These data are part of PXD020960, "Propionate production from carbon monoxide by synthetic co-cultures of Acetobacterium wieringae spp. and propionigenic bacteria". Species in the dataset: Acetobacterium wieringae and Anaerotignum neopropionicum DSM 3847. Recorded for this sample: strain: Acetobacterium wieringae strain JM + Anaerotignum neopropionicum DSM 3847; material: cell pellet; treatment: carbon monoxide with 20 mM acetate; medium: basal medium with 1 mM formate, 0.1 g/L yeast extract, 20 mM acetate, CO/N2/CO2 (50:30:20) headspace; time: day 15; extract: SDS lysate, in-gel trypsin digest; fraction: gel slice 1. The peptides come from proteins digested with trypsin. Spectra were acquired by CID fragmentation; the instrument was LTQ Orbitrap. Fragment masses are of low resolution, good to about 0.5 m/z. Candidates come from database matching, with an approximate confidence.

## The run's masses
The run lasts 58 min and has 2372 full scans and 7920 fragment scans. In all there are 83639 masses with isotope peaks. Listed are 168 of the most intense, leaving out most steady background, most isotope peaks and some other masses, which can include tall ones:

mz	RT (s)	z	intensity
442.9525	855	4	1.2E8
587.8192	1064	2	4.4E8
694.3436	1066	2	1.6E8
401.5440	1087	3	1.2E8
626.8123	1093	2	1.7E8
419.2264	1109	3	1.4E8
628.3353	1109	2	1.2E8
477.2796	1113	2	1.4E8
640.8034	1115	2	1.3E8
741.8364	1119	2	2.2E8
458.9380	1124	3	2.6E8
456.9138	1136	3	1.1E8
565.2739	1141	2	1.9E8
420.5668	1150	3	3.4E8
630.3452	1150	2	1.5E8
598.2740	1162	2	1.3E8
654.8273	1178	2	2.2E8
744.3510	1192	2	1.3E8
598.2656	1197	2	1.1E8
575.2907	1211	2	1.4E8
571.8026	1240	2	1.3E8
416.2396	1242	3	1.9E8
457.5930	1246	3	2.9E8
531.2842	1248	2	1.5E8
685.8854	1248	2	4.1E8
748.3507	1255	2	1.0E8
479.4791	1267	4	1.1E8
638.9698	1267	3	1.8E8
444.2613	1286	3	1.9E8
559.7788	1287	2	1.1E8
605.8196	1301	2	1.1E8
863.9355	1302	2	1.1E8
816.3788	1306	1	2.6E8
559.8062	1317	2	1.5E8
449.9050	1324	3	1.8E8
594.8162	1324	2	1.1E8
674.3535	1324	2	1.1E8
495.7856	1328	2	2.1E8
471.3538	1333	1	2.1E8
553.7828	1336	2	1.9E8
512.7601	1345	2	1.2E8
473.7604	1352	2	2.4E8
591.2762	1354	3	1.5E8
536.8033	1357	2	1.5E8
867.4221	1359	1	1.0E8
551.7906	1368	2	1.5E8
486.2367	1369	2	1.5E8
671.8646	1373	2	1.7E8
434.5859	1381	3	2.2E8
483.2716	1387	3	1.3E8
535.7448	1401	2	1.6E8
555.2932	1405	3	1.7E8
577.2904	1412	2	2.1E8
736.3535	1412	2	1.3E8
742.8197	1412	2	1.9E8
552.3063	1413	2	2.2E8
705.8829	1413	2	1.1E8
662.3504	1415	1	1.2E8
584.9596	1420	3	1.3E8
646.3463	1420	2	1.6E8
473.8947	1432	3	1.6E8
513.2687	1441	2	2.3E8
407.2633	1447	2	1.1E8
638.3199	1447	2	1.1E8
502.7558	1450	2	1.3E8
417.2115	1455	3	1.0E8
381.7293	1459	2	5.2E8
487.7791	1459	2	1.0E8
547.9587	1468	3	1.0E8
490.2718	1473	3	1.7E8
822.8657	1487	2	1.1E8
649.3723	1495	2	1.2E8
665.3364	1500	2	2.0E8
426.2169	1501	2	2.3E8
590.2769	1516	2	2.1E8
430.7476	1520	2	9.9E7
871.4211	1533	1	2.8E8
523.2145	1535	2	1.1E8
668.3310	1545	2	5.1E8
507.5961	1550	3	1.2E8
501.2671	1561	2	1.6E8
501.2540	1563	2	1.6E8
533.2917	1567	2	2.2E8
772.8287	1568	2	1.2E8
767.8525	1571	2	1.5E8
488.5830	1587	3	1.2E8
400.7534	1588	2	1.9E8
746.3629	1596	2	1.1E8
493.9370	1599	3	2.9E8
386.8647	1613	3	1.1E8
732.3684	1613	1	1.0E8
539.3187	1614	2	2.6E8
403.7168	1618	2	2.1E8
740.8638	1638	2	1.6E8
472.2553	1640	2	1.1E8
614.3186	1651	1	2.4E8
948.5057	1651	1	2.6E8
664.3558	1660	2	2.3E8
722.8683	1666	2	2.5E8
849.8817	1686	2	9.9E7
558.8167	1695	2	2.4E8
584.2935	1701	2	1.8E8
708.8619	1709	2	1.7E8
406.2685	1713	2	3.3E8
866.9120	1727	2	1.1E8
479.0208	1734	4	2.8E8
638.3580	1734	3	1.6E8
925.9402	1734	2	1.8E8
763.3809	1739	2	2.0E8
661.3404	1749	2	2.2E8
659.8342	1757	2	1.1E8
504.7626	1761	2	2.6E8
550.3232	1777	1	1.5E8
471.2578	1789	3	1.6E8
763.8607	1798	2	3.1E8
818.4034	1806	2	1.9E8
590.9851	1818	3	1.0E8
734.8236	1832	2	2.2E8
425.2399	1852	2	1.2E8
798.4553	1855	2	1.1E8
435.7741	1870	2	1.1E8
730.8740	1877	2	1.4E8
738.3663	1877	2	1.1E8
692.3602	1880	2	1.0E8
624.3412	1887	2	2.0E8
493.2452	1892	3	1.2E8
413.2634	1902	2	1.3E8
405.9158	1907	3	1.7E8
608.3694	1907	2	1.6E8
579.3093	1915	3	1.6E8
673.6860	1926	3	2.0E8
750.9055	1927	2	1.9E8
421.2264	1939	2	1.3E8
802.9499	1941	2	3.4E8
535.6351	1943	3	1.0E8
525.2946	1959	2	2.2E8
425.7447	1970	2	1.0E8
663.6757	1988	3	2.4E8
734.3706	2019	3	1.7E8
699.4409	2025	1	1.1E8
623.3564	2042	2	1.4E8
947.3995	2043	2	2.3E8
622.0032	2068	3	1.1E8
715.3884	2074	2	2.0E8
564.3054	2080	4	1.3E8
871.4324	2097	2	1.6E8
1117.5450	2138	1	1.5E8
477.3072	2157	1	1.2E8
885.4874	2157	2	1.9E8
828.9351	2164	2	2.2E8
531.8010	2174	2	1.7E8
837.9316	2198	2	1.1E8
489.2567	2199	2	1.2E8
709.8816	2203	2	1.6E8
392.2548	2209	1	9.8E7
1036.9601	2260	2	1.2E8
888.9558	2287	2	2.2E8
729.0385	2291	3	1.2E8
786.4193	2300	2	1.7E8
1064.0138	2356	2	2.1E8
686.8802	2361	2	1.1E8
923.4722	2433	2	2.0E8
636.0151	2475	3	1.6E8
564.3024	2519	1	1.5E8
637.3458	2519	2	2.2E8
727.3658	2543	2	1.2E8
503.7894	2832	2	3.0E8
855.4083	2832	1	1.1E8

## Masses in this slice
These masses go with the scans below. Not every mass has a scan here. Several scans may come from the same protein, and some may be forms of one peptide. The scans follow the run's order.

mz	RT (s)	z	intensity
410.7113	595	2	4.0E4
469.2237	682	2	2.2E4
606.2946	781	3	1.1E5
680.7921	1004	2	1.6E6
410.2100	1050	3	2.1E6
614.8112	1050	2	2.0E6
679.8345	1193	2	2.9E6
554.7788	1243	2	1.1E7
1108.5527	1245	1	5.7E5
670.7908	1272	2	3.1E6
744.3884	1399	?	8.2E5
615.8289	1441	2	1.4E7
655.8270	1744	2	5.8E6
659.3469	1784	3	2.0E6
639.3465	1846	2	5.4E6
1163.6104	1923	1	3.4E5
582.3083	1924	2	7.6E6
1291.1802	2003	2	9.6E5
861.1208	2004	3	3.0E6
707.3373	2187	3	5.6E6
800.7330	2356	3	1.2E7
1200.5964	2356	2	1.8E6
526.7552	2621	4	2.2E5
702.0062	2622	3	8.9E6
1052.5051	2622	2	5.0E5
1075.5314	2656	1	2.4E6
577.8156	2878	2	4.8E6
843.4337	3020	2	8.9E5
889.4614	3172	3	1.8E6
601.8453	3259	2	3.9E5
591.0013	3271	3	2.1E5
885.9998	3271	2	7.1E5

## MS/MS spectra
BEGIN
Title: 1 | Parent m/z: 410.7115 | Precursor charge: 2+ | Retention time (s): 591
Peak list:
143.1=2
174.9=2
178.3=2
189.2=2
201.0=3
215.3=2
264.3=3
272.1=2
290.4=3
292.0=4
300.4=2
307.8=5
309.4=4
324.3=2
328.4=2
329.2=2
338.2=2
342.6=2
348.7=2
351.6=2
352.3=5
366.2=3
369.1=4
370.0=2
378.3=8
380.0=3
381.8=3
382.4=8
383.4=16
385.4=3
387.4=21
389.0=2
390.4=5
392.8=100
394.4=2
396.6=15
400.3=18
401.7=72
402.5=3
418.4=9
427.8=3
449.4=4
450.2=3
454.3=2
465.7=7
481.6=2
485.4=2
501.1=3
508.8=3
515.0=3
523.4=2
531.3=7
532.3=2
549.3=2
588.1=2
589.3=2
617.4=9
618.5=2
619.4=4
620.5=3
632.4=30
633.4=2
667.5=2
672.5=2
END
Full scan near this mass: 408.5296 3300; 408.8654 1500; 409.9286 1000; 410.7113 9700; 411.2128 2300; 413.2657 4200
Peaks accounted for: 189.2 b(2)+ | 385.4 b(4)-H2O+ | 400.3 y(3)-H2O+ | 401.7 parent-H2O++ | 418.4 y(3)+ | 531.3 y(4)+ | 632.4 y(5)+ | 633.4 y(5)+ 13C
Candidates, best first:
1. STTIENR [likely, 70%]
Protein: Sodium:neurotransmitter symporter family protein (CLNEO_26750, A0A136WC05, Anaerotignum neopropionicum), if the peptide is right

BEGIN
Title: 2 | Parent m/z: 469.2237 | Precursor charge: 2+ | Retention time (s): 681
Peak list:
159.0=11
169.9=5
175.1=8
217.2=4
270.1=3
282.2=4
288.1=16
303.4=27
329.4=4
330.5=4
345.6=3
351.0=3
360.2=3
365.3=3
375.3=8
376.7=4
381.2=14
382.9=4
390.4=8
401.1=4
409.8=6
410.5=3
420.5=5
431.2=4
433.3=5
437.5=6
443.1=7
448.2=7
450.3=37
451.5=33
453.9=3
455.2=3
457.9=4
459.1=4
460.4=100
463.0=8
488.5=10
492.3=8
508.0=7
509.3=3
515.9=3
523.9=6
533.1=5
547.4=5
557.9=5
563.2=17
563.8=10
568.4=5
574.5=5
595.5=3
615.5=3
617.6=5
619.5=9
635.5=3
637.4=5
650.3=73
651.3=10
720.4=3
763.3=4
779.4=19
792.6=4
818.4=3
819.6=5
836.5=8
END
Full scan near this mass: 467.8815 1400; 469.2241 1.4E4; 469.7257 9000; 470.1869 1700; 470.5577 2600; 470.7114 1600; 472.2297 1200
Peaks accounted for: 159.0 b(2)+ | 175.1 y(1)+ | 270.1 b(3)-H2O+ | 288.1 b(3)+ | 303.4 y(2)+ | 375.3 b(4)+ | 381.2 y(6)-H2O++ | 390.4 y(6)++ | 450.3 y(3)+ | 460.4 parent-H2O++ | 488.5 b(5)+ | 563.2 y(4)+ | 650.3 y(5)+ | 651.3 y(5)+ 13C | 763.3 b(7)+ | 779.4 y(6)+ | 818.4 y(7)-H2O+ | 836.5 y(7)+
Candidates, best first:
1. TGESLM(ox)QR [near certain, 99%]
Protein: V-type ATP synthase alpha chain (ntpA, A0A136WD36, Anaerotignum neopropionicum)

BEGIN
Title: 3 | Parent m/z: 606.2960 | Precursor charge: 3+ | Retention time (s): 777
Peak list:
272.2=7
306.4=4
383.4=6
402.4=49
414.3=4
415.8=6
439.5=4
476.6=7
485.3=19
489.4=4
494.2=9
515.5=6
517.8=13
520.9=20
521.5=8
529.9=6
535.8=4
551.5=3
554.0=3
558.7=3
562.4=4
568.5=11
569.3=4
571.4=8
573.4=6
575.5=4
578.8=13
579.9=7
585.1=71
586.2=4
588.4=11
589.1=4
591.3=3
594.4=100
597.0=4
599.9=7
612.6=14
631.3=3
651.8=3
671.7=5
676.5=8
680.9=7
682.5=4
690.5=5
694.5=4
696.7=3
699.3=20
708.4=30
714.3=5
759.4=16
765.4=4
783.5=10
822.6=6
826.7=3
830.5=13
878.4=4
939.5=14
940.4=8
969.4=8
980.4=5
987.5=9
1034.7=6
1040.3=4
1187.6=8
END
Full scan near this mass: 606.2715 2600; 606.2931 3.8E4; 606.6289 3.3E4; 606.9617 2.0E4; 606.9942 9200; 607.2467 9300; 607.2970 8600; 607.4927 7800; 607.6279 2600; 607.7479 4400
Peaks accounted for: 402.4 y(4)+ | 415.8 y(8)++ | 485.3 b(9)-H2O++ | 489.4 y(9)++ | 494.2 b(9)++ | 515.5 y(5)+ | 517.8 y(10)++ | 520.9 b(10)-H2O++ | 529.9 b(10)++ | 568.5 y(11)++ | 594.4 b(11)-H2O++ or y(6)-H2O+ | 612.6 y(6)+ | 651.8 b(12)++ | 680.9 y(13)++ | 682.5 b(6)+ | 699.3 b(13)-H2O++ | 708.4 b(13)++ | 759.4 y(7)+ | 765.4 b(7)-H2O+ | 783.5 b(7)+ | 830.5 y(8)+ | 987.5 b(9)+ | 1034.7 y(10)+
Candidates, best first:
1. EGRNPQTGM(ox)AM(ox)PIPASK [near certain, 99%]
Protein: DNA-binding protein HU (hup, A0A136WHS5, Anaerotignum neopropionicum)

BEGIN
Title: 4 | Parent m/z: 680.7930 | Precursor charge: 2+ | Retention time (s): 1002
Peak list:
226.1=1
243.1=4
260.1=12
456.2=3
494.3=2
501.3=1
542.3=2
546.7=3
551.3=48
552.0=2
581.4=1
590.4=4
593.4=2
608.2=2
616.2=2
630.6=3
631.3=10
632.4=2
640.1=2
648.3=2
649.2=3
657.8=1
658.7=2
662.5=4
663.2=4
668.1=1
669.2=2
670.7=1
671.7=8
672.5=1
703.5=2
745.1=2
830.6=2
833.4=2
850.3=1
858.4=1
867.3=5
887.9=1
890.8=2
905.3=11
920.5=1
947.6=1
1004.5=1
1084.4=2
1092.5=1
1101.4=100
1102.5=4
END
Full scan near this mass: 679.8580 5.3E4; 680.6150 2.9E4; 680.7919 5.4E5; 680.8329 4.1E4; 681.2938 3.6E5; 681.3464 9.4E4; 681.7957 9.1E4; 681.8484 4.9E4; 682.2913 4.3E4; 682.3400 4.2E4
Peaks accounted for: 260.1 b(3)+ or y(2)+ | 542.3 y(9)-H2O++ | 551.3 y(9)++ | 630.6 y(11)++ | 671.7 parent-H2O++ | 1101.4 y(9)+ or b(10)+
Candidates, best first:
1. TGTSMDMDDFLK [toss-up, 60%]
Protein: Flagellar hook capping protein (LNN31_05045, A0ABY6HGZ6, Acetobacterium wieringae), if the peptide is right

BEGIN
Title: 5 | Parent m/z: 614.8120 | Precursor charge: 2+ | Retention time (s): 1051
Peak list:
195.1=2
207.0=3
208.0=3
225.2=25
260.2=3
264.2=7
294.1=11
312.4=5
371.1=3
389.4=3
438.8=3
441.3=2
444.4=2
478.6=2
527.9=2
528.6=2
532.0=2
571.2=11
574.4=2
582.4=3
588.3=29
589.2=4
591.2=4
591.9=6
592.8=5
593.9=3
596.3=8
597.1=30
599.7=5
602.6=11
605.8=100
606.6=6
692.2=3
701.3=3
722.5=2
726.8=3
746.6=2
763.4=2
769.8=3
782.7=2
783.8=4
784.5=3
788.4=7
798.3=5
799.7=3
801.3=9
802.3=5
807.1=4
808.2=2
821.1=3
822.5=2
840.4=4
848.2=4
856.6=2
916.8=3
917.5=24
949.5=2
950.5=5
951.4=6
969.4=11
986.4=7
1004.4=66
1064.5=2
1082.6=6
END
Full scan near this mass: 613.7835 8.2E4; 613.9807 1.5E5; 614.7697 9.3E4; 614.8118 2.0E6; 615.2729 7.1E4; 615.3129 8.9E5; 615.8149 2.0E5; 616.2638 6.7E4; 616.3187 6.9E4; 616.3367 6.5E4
Peaks accounted for: 225.2 b(2)+ | 260.2 y(2)+ | 294.1 b(3)-H2O+ | 312.4 b(3)+ | 389.4 y(3)+ | 441.3 b(4)+ | 571.2 y(10)++ | 602.6 y(5)+ | 605.8 parent-H2O++ | 701.3 y(6)+ | 788.4 y(7)+ | 822.5 b(8)-H2O+ | 840.4 b(8)+ | 917.5 y(8)+ | 951.4 b(9)-H2O+ | 969.4 b(9)+ | 1004.4 y(9)+ | 1064.5 b(10)-H2O+ | 1082.6 b(10)+
Candidates, best first:
1. SHSESVNVELK [near certain, 99%]
Protein: Aspartate-semialdehyde dehydrogenase (asd, A0ABY6H9Y6, Acetobacterium wieringae)

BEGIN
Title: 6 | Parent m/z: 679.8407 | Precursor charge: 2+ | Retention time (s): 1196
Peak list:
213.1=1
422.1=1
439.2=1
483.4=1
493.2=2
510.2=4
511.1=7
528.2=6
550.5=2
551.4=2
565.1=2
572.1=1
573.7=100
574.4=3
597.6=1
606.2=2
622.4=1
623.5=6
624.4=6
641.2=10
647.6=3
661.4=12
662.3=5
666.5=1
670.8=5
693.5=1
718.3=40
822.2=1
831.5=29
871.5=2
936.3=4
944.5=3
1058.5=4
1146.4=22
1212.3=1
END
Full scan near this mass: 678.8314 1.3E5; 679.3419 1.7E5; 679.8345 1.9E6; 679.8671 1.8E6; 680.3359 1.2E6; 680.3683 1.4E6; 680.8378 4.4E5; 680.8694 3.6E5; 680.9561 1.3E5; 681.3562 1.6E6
Peaks accounted for: 573.7 y(10)++ | 623.5 y(11)++ | 666.5 b(6)+ | 670.8 parent-H2O++ | 936.3 y(8)+ | 1146.4 y(10)+
Candidates, best first:
1. IVPINEAAC(cam)DEK [very likely, 90%]
Protein: Porphobilinogen deaminase (hemC, A0ABY6HIM3, Acetobacterium wieringae)

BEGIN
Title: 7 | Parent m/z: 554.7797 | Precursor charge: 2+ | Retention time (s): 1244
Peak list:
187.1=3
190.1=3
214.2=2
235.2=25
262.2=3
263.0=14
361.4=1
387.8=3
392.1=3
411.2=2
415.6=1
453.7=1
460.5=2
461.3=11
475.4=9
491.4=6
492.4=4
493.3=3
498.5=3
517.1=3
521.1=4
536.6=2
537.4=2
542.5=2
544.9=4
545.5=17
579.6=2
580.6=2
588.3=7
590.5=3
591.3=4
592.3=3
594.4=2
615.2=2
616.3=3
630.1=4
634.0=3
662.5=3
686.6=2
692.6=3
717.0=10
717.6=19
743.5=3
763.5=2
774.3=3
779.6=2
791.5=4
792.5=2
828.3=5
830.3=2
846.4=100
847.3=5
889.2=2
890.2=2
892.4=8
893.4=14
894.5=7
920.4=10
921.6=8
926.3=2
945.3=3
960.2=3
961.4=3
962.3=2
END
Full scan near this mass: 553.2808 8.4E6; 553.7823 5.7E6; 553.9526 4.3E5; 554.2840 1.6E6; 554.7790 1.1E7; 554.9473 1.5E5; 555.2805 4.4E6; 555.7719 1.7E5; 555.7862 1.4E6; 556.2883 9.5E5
Peaks accounted for: 235.2 a(2)+ | 262.2 y(2)+ | 263.0 b(2)+ | 392.1 b(3)+ | 475.4 y(4)+ | 521.1 b(4)+ | 545.5 parent-H2O++ | 588.3 y(5)+ | 616.3 b(5)-H2O+ | 717.6 y(6)+ | 828.3 y(7)-H2O+ | 846.4 y(7)+
Candidates, best first:
1. YVEELNVDK [near certain, 99%]
Protein: V-type ATP synthase alpha chain (ntpA, A0A136WD36, Anaerotignum neopropionicum)

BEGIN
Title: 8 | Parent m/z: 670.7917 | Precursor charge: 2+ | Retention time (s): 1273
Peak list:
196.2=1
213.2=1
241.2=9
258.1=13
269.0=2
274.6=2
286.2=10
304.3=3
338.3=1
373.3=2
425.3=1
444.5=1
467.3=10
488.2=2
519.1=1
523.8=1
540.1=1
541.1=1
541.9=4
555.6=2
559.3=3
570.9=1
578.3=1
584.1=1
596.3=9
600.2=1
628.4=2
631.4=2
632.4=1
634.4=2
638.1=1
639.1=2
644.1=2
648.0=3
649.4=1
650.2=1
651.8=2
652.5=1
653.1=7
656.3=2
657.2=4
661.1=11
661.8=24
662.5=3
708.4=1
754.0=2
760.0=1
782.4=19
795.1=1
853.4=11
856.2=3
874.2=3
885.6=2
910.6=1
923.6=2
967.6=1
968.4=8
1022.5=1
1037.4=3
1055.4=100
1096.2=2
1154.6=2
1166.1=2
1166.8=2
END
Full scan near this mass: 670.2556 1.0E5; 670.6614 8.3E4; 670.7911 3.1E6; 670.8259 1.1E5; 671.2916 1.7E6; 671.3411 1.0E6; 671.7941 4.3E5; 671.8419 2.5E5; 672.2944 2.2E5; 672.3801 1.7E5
Peaks accounted for: 258.1 a(2)+ | 286.2 b(2)+ | 304.3 y(2)+ | 373.3 b(3)+ | 467.3 y(3)+ | 488.2 b(4)+ | 559.3 b(5)+ | 596.3 y(4)+ | 661.8 parent-H2O++ | 782.4 y(6)+ | 853.4 y(7)+ | 968.4 y(8)+ | 1055.4 y(9)+ | 1154.6 y(10)+
Candidates, best first:
1. WVSDADAEYER [near certain, 99%]
Protein: 3-isopropylmalate dehydratase large subunit (FXB42_10625, A0A5D0WLW3, Acetobacterium wieringae)

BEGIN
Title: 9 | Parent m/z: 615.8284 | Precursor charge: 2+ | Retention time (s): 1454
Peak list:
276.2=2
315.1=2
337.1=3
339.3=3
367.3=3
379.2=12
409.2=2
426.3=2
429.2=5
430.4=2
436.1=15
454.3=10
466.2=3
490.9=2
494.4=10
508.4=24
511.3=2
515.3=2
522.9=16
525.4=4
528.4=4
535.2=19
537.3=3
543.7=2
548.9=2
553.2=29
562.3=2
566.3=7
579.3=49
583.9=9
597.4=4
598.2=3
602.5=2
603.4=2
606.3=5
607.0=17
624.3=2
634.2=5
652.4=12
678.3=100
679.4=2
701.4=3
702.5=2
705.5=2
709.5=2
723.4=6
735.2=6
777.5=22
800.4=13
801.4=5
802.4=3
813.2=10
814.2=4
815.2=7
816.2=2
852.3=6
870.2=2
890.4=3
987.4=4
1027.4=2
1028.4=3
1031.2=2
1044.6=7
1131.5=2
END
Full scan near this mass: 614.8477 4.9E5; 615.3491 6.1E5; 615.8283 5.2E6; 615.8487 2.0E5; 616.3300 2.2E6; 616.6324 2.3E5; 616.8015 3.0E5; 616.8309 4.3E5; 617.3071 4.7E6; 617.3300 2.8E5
Peaks accounted for: 379.2 y(3)+ | 426.3 a(5)+ | 436.1 b(5)-H2O+ | 454.3 b(5)+ | 494.4 y(9)++ | 508.4 y(4)+ | 522.9 y(10)++ | 525.4 a(6)+ | 535.2 b(6)-H2O+ | 553.2 b(6)+ | 566.3 y(11)++ | 579.3 y(5)+ | 607.0 parent-H2O++ | 652.4 b(7)+ | 678.3 y(6)+ | 679.4 y(6)+ 13C | 705.5 b(8)-H2O+ | 723.4 b(8)+ | 777.5 y(7)+ | 852.3 b(9)+ | 890.4 y(8)+ | 987.4 y(9)+ | 1044.6 y(10)+
Candidates, best first:
1. VSGPLVVAEGM(ox)R [near certain, 99%]
Protein: V-type ATP synthase alpha chain (ntpA, A0A136WD36, Anaerotignum neopropionicum)

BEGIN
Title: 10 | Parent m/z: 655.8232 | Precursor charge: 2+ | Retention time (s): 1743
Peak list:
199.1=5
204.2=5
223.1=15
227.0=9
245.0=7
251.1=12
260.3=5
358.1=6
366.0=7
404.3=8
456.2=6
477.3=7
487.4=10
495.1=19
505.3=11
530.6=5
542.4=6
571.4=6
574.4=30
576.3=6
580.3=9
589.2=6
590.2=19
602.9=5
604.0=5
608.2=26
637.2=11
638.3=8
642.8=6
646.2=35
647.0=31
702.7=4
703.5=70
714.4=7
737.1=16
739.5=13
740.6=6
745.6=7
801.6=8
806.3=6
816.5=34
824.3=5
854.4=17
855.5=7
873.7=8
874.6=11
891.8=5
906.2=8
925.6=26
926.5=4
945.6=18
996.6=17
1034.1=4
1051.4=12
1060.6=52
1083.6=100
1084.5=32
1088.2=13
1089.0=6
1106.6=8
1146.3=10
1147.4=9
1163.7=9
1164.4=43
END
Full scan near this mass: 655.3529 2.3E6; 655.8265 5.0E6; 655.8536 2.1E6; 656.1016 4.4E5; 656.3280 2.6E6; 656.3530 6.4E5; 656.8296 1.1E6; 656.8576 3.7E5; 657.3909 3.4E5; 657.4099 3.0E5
Peaks accounted for: 223.1 a(2)+ | 251.1 b(2)+ | 260.3 y(2)+ | 366.0 b(3)+ | 477.3 b(4)-H2O+ | 487.4 y(4)+ | 495.1 b(4)+ | 574.4 y(5)+ | 580.3 a(5)+ | 590.2 b(5)-H2O+ | 608.2 b(5)+ | 647.0 parent-H2O++ | 703.5 y(6)+ | 737.1 b(6)+ | 806.3 b(7)-H2O+ | 816.5 y(7)+ | 824.3 b(7)+ | 945.6 y(8)+ | 1051.4 b(9)+ | 1060.6 y(9)+ | 1164.4 b(10)+
Candidates, best first:
1. SYDEIESNIIK [very likely, 90%]
Protein: V-type ATP synthase alpha chain (ntpA, A0A136WD36, Anaerotignum neopropionicum)

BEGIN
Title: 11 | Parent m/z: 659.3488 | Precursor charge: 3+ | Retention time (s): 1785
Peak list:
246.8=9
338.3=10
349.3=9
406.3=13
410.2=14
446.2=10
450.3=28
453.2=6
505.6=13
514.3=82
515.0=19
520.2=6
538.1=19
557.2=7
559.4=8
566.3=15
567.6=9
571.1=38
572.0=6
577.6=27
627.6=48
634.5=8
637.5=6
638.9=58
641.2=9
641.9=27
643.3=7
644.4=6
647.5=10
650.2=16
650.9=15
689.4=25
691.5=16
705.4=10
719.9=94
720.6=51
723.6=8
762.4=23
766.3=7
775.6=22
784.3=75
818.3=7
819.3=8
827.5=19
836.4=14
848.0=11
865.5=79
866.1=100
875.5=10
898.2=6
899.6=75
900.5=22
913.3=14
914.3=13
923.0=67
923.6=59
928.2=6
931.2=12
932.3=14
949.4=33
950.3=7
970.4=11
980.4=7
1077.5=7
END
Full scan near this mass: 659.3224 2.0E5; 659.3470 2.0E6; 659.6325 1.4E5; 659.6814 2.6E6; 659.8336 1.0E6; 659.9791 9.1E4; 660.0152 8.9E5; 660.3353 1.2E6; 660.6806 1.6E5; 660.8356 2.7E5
Peaks accounted for: 410.2 b(3)+ | 446.2 y(4)+ | 450.3 y(8)++ | 514.3 y(9)++ | 520.2 b(4)-H2O+ | 538.1 b(4)+ | 557.2 y(5)-H2O+ | 571.1 y(10)++ | 577.6 y(15)+++ | 627.6 y(11)++ | 689.4 y(6)+ | 691.5 y(12)++ | 719.9 y(13)++ | 784.3 y(14)++ | 818.3 b(7)-H2O+ | 819.3 b(7)-NH3+ | 836.4 b(7)+ | 865.5 y(15)++ | 899.6 y(8)+ | 900.5 y(8)+ 13C | 923.0 y(16)++ | 949.4 b(8)+ | 950.3 b(8)+ 13C | 1077.5 b(9)+
Candidates, best first:
1. MDYQGQIIKPLNEATVR [near certain, 99%]
Protein: Hydantoinase/oxoprolinase family protein (FXB42_12365, A0A5D0WK52, Acetobacterium wieringae)

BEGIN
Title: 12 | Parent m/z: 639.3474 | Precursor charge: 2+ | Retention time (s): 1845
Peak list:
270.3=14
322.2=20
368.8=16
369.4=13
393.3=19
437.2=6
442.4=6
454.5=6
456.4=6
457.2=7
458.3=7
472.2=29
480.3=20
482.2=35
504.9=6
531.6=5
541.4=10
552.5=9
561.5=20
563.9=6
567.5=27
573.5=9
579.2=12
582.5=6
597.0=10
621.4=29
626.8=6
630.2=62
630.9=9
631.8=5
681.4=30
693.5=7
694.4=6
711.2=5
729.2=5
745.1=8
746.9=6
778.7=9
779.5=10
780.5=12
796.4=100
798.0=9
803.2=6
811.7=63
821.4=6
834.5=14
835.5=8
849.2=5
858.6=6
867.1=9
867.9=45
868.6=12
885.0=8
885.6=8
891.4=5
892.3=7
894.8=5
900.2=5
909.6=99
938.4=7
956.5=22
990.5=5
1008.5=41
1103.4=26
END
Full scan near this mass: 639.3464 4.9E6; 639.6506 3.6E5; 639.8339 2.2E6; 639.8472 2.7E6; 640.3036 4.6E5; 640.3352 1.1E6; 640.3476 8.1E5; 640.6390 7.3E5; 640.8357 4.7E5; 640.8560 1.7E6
Peaks accounted for: 270.3 b(3)+ | 322.2 y(2)+ | 369.4 b(4)+ | 393.3 y(3)+ | 454.5 a(5)+ | 480.3 y(4)+ | 482.2 b(5)+ | 504.9 y(9)++ | 561.5 y(10)++ | 567.5 y(5)+ | 630.2 parent-H2O++ | 681.4 y(6)+ | 693.5 b(7)-H2O+ | 780.5 b(8)-H2O+ | 796.4 y(7)+ | 868.6 b(9)-NH3+ | 885.6 b(9)+ | 891.4 y(8)-H2O+ | 909.6 y(8)+ | 956.5 b(10)+ | 990.5 y(9)-H2O+ | 1008.5 y(9)+
Candidates, best first:
1. GVIVIDNSSAFR [near certain, 99%]
Protein: Aspartate-semialdehyde dehydrogenase (asd, A0ABY6H9Y6, Acetobacterium wieringae)

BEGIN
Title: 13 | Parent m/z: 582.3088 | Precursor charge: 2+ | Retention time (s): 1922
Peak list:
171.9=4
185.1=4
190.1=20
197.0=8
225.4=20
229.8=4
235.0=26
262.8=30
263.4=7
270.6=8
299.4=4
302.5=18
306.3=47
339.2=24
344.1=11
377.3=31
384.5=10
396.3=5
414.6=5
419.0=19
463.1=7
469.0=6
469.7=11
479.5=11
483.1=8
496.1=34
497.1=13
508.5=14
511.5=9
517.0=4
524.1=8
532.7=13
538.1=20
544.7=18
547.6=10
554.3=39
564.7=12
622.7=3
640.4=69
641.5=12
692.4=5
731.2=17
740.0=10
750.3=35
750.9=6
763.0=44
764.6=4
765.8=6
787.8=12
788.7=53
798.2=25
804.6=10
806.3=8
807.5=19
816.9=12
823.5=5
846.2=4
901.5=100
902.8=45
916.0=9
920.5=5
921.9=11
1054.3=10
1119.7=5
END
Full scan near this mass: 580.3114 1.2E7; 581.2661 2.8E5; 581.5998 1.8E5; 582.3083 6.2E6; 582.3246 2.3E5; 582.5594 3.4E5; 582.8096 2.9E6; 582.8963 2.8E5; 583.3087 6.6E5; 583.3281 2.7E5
Peaks accounted for: 235.0 a(2)+ | 377.3 b(3)+ | 396.3 y(4)-H2O+ | 640.4 y(6)+ | 641.5 y(6)+ 13C | 750.3 b(6)+ | 901.5 y(8)+ | 920.5 b(8)+
Candidates, best first:
1. VYNFPEIGPK [near certain, 99%]
Protein: Carboxynorspermidine synthase (ACWI_16260, A0A1F2PI93, Acetobacterium wieringae)

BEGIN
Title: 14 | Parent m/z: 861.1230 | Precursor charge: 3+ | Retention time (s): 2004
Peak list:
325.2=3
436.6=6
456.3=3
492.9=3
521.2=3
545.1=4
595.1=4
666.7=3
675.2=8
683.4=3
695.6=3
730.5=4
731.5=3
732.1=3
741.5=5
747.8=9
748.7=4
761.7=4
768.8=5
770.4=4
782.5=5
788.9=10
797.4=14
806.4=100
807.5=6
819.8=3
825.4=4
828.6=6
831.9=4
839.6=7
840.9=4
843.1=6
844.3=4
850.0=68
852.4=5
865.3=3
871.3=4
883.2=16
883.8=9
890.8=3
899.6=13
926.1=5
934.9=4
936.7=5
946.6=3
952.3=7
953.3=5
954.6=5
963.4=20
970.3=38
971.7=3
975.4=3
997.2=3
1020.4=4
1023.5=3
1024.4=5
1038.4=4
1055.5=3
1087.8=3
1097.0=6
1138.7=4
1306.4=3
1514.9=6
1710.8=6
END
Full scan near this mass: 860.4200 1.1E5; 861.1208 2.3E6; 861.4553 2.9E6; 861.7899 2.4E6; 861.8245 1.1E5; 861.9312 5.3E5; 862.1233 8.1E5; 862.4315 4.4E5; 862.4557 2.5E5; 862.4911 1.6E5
Peaks accounted for: 675.2 y(6)+ | 747.8 b(17)++ | 782.5 b(18)-H2O++ | 797.4 y(16)-H2O++ | 806.4 y(16)++ | 850.0 y(17)++ | 871.3 y(8)+ | 883.2 b(10)+ | 899.6 y(18)++ | 934.9 y(19)++ | 963.4 y(20)++ | 970.3 b(11)+ | 1055.5 y(22)++ | 1710.8 b(19)+
Candidates, best first:
1. VGTLTAIGAVSPPGGDTSEPVSQATLR [very likely, 90%]
Protein: V-type ATP synthase alpha chain (ntpA, A0A136WD36, Anaerotignum neopropionicum)

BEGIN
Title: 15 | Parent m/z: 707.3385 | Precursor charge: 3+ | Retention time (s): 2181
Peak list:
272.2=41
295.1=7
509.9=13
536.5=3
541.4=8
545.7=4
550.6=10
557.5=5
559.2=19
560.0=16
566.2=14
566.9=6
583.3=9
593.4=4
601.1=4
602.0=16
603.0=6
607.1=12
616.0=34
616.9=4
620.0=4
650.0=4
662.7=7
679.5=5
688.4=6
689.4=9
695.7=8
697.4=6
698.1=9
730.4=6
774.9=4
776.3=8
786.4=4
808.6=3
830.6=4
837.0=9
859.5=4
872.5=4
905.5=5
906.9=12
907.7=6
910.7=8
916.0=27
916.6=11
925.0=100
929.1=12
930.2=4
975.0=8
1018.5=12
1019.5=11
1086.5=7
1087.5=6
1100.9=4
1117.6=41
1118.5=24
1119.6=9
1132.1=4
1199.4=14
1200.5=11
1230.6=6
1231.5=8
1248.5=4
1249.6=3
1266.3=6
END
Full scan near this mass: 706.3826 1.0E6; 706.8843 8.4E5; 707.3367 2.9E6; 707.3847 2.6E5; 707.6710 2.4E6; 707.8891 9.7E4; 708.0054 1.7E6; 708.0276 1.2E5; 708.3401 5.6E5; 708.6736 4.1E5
Peaks accounted for: 272.2 y(2)+ | 566.2 y(9)++ | 679.5 y(11)++ | 786.4 y(13)++ | 837.0 y(14)++ | 910.7 y(15)++ | 916.0 b(16)-H2O++ | 925.0 b(16)++ | 975.0 y(16)++ | 1248.5 b(11)-H2O+ | 1249.6 b(11)-H2O+ 13C
Candidates, best first:
1. GNEM(ox)TDVLNEFPELKDPR [near certain, 99%]
Protein: V-type ATP synthase alpha chain (ntpA, A0A136WD36, Anaerotignum neopropionicum)

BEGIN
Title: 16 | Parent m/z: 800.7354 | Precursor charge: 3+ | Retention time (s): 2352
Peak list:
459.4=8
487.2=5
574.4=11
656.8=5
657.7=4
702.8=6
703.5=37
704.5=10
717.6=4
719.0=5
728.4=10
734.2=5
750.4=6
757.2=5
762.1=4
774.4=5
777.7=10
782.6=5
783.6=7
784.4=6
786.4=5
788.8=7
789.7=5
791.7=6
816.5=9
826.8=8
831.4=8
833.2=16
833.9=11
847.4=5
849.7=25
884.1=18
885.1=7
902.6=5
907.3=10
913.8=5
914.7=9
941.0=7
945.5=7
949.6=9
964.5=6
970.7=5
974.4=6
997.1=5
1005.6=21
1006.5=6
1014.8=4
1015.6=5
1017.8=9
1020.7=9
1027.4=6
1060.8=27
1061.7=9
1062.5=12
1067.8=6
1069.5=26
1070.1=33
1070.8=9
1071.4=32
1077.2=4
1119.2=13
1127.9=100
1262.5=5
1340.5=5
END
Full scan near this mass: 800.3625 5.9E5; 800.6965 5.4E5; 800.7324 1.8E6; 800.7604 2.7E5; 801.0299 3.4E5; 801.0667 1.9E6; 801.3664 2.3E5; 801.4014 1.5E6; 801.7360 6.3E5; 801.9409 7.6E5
Compared with scan 10, this peptide measures about 1089.55 Da heavier. Recurring here: scan 10's y(4)+, y(5)+, y(6)+ and y(7)+.
Peaks accounted for: 487.2 y(4)+ | 574.4 y(5)+ | 703.5 y(6)+ | 704.5 y(6)+ 13C | 728.4 b(12)++ | 777.7 y(13)++ | 816.5 y(7)+ | 826.8 y(14)++ | 847.4 b(7)+ | 849.7 b(14)++ | 884.1 y(15)++ | 1014.8 b(17)++ | 1060.8 y(9)+ or y(18)-H2O++ | 1069.5 y(18)++ | 1071.4 b(18)++ | 1127.9 b(19)++
Candidates, best first:
1. YVEELNVDKSYDEIESNIIK [near certain, 99%]
Protein: V-type ATP synthase alpha chain (ntpA, A0A136WD36, Anaerotignum neopropionicum)

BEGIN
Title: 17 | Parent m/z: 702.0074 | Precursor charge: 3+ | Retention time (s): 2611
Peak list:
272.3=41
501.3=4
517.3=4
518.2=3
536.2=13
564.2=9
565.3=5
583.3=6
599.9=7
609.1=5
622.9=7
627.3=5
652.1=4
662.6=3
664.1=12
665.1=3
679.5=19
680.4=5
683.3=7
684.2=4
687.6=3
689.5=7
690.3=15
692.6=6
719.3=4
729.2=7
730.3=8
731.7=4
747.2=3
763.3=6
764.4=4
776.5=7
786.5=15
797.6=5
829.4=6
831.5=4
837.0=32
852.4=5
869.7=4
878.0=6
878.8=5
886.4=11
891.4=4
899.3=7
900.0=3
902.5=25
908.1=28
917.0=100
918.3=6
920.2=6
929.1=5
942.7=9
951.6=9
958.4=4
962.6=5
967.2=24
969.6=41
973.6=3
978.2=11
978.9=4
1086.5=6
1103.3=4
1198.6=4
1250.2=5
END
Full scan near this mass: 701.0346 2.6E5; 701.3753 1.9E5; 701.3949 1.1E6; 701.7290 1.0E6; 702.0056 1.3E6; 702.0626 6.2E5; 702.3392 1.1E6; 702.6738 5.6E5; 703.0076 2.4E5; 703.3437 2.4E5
Against scan 15, the neutral mass is about 15.99 Da lighter. The peaks in common include scan 15's y(2)+, y(11)++ and y(14)++. Moved by the same mass, divided by the ion's charge: scan 15's b(16)++ to 917.0, y(15)++ to 902.5, y(16)++ to 967.2.
Peaks accounted for: 272.3 y(2)+ | 622.9 y(10)++ | 679.5 y(11)++ | 747.2 b(7)+ | 786.5 y(13)++ or b(14)-H2O++ | 837.0 y(14)++ | 902.5 y(15)++ | 908.1 b(16)-H2O++ | 917.0 b(16)++ | 967.2 y(16)++
Candidates, best first:
1. GNEMTDVLNEFPELKDPR [near certain, 99%]
Protein: V-type ATP synthase alpha chain (ntpA, A0A136WD36, Anaerotignum neopropionicum)

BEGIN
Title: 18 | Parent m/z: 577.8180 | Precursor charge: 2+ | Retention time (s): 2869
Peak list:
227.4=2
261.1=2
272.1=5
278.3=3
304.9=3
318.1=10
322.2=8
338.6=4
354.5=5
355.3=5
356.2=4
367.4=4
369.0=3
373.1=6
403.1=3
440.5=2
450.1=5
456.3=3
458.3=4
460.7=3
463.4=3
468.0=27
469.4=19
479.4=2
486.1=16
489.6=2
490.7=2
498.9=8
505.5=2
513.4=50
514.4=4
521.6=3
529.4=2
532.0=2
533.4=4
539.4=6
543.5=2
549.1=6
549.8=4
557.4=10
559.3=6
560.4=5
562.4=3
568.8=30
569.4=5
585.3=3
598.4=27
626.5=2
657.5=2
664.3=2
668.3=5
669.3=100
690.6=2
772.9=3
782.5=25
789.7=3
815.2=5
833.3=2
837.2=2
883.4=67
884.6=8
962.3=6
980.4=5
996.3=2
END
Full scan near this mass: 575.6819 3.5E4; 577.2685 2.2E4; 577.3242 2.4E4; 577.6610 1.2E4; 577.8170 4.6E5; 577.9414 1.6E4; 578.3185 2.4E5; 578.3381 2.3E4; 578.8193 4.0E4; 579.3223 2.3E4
Peaks accounted for: 272.1 b(3)+ | 322.2 y(2)+ | 373.1 b(4)+ | 469.4 y(3)+ | 486.1 b(5)+ | 539.4 b(6)-H2O+ | 557.4 b(6)+ | 568.8 parent-H2O++ | 598.4 y(4)+ | 668.3 b(7)-H2O+ | 669.3 y(5)+ | 782.5 y(6)+ | 833.3 b(8)+ | 883.4 y(7)+ | 980.4 b(9)+
Candidates, best first:
1. TGITIAEFFR [near certain, 99%]
Protein: V-type ATP synthase alpha chain (ntpA, A0A136WD36, Anaerotignum neopropionicum)

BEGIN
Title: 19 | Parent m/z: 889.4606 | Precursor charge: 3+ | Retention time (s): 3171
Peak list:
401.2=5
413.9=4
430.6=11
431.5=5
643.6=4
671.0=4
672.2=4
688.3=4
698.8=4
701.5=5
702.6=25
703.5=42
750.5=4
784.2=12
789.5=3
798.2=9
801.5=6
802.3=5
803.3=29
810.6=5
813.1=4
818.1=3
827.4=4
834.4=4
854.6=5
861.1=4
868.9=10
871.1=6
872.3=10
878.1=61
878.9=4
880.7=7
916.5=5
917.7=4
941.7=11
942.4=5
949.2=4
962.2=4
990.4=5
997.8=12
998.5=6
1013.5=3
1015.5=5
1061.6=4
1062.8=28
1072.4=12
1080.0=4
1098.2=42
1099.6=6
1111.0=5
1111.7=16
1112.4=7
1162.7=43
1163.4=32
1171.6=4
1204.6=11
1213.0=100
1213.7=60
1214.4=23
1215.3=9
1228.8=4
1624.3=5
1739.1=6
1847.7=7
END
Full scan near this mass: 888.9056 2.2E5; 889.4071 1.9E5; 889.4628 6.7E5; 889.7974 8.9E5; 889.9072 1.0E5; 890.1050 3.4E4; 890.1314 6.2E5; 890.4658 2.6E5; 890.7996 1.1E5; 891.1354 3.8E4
Peaks accounted for: 401.2 y(7)++ | 672.2 b(6)+ | 784.2 y(7)-NH3+ | 798.2 b(14)++ | 801.5 y(7)+ | 803.3 y(22)-H2O+++ | 813.1 y(15)++ | 868.9 y(16)-NH3++ or y(16)-H2O++ | 916.5 y(8)+ | 917.7 y(8)+ 13C | 941.7 y(17)++ | 997.8 y(18)++ | 1015.5 y(9)+ | 1062.8 y(19)++ | 1072.4 y(10)+ | 1098.2 y(20)++ | 1162.7 y(21)++ | 1171.6 y(11)+ | 1204.6 y(22)-NH3++ or y(22)-H2O++ | 1213.0 y(22)++
Candidates, best first:
1. LQTEAELQEIVQLVGVDSLSHSDR [near certain, 99%]
Protein: V-type ATP synthase alpha chain (ntpA, A0A136WD36, Anaerotignum neopropionicum)

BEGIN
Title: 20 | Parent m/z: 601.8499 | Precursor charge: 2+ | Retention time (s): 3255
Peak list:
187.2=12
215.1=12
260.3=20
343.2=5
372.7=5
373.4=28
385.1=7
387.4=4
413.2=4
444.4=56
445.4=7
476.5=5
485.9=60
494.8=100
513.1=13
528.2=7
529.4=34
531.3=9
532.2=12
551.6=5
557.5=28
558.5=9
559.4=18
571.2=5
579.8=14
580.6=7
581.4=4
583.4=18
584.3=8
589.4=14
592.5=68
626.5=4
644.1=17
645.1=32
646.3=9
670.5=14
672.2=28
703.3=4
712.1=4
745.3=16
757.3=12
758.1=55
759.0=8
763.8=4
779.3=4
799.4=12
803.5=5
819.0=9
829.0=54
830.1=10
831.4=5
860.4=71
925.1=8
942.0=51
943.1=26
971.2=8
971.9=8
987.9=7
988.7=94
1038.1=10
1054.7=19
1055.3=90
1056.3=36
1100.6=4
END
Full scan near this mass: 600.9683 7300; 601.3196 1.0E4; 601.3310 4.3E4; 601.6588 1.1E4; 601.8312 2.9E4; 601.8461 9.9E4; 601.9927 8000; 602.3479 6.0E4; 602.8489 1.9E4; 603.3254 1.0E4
Peaks accounted for: 187.2 a(2)+ | 215.1 b(2)+ | 260.3 y(2)+ | 343.2 b(3)+ | 373.4 y(3)+ | 444.4 y(4)+ | 445.4 y(4)+ 13C | 494.8 y(9)++ | 513.1 b(5)-H2O+ | 531.3 b(5)+ | 551.6 y(10)++ | 559.4 y(5)+ | 592.5 parent-H2O++ | 644.1 b(6)+ | 672.2 y(6)+ | 803.5 y(7)+ | 860.4 y(8)+ | 988.7 y(9)+
Candidates, best first:
1. TIQGMLDAILK [very likely, 90%]
Protein: Porphobilinogen deaminase (hemC, A0ABY6HIM3, Acetobacterium wieringae)

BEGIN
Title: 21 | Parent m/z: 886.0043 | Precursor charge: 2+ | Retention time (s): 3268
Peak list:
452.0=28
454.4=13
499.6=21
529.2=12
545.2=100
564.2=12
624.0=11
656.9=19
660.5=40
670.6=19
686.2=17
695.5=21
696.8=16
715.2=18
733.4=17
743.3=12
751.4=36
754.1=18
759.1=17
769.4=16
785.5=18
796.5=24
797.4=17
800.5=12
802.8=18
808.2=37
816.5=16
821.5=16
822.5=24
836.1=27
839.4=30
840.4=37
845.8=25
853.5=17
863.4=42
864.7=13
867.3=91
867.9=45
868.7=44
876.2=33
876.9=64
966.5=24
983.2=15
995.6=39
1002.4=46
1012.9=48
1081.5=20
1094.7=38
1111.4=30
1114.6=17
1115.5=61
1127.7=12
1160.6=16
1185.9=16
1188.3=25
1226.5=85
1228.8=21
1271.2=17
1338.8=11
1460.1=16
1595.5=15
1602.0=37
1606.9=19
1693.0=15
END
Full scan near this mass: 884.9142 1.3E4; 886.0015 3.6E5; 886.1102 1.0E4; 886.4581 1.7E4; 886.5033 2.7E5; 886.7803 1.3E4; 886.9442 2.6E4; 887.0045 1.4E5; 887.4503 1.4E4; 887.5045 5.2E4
Peaks accounted for: 545.2 y(5)+ | 660.5 y(6)+ | 751.4 b(7)-H2O+ | 759.1 y(7)+ | 769.4 b(7)+ | 876.9 parent-H2O++ | 1002.4 y(9)+ | 1111.4 b(10)+ | 1115.5 y(10)+ | 1226.5 b(11)+ | 1228.8 y(11)+
Candidates, best first:
1. STIIQLINEVDPSLTK [very likely, 90%]
Protein: Citramalate synthase (cimA, A0ABY6HE27, Acetobacterium wieringae)

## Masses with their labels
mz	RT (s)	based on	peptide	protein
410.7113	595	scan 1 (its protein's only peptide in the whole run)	STTIENR (uncertain)	Sodium:neurotransmitter symporter family protein (A0A136WC05), if the peptide is right (rests on one peptide)
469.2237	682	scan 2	TGESLM(ox)QR	ntpA
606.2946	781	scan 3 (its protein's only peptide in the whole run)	EGRNPQTGM(ox)AM(ox)PIPASK	hup (rests on one peptide)
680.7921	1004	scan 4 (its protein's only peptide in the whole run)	TGTSMDMDDFLK (uncertain)	Flagellar hook capping protein (A0ABY6HGZ6), if the peptide is right (rests on one peptide)
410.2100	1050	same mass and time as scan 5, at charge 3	SHSESVNVELK	asd
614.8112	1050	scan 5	SHSESVNVELK	asd
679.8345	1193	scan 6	IVPINEAAC(cam)DEK	hemC
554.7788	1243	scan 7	YVEELNVDK	ntpA
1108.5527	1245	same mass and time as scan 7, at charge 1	YVEELNVDK	ntpA
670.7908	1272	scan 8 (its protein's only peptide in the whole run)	WVSDADAEYER	3-isopropylmalate dehydratase large subunit (A0A5D0WLW3) (rests on one peptide)
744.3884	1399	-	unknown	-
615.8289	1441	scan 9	VSGPLVVAEGM(ox)R	ntpA
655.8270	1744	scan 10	SYDEIESNIIK	ntpA
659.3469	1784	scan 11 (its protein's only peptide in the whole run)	MDYQGQIIKPLNEATVR	Hydantoinase/oxoprolinase family protein (A0A5D0WK52) (rests on one peptide)
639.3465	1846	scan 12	GVIVIDNSSAFR	asd
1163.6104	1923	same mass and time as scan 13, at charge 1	VYNFPEIGPK	Carboxynorspermidine synthase (A0A1F2PI93)
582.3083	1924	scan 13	VYNFPEIGPK	Carboxynorspermidine synthase (A0A1F2PI93)
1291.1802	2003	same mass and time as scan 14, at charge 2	VGTLTAIGAVSPPGGDTSEPVSQATLR	ntpA
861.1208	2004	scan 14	VGTLTAIGAVSPPGGDTSEPVSQATLR	ntpA
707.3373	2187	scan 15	GNEM(ox)TDVLNEFPELKDPR	ntpA
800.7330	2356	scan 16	YVEELNVDKSYDEIESNIIK	ntpA
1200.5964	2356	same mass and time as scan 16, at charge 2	YVEELNVDKSYDEIESNIIK	ntpA
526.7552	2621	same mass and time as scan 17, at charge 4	GNEMTDVLNEFPELKDPR	ntpA
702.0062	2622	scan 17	GNEMTDVLNEFPELKDPR	ntpA
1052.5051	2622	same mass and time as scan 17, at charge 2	GNEMTDVLNEFPELKDPR	ntpA
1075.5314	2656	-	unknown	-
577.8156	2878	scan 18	TGITIAEFFR	ntpA
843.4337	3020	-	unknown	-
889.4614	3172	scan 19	LQTEAELQEIVQLVGVDSLSHSDR	ntpA
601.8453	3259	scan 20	TIQGMLDAILK	hemC
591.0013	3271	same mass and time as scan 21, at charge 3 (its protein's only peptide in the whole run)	STIIQLINEVDPSLTK	cimA (rests on one peptide)
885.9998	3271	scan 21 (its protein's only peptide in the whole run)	STIIQLINEVDPSLTK	cimA (rests on one peptide)

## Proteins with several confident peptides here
- Scans 2, 7, 9, 10, 14, 15, 16, 17, 18 and 19: 9 peptides of V-type ATP synthase alpha chain (ntpA, A0A136WD36, Anaerotignum neopropionicum). These scans cover residues 9-20, 263-288, 309-318, 381-407, 464-487 and 559-578 of its 591 residues.
- Scans 5 and 12: 2 peptides of Aspartate-semialdehyde dehydrogenase (asd, A0ABY6H9Y6, Acetobacterium wieringae). These scans cover residues 90-101 and 236-246 of its 332 residues.
- Scans 6 and 20: 2 peptides of Porphobilinogen deaminase (hemC, A0ABY6HIM3, Acetobacterium wieringae). These scans cover residues 590-601 and 791-801 of its 805 residues.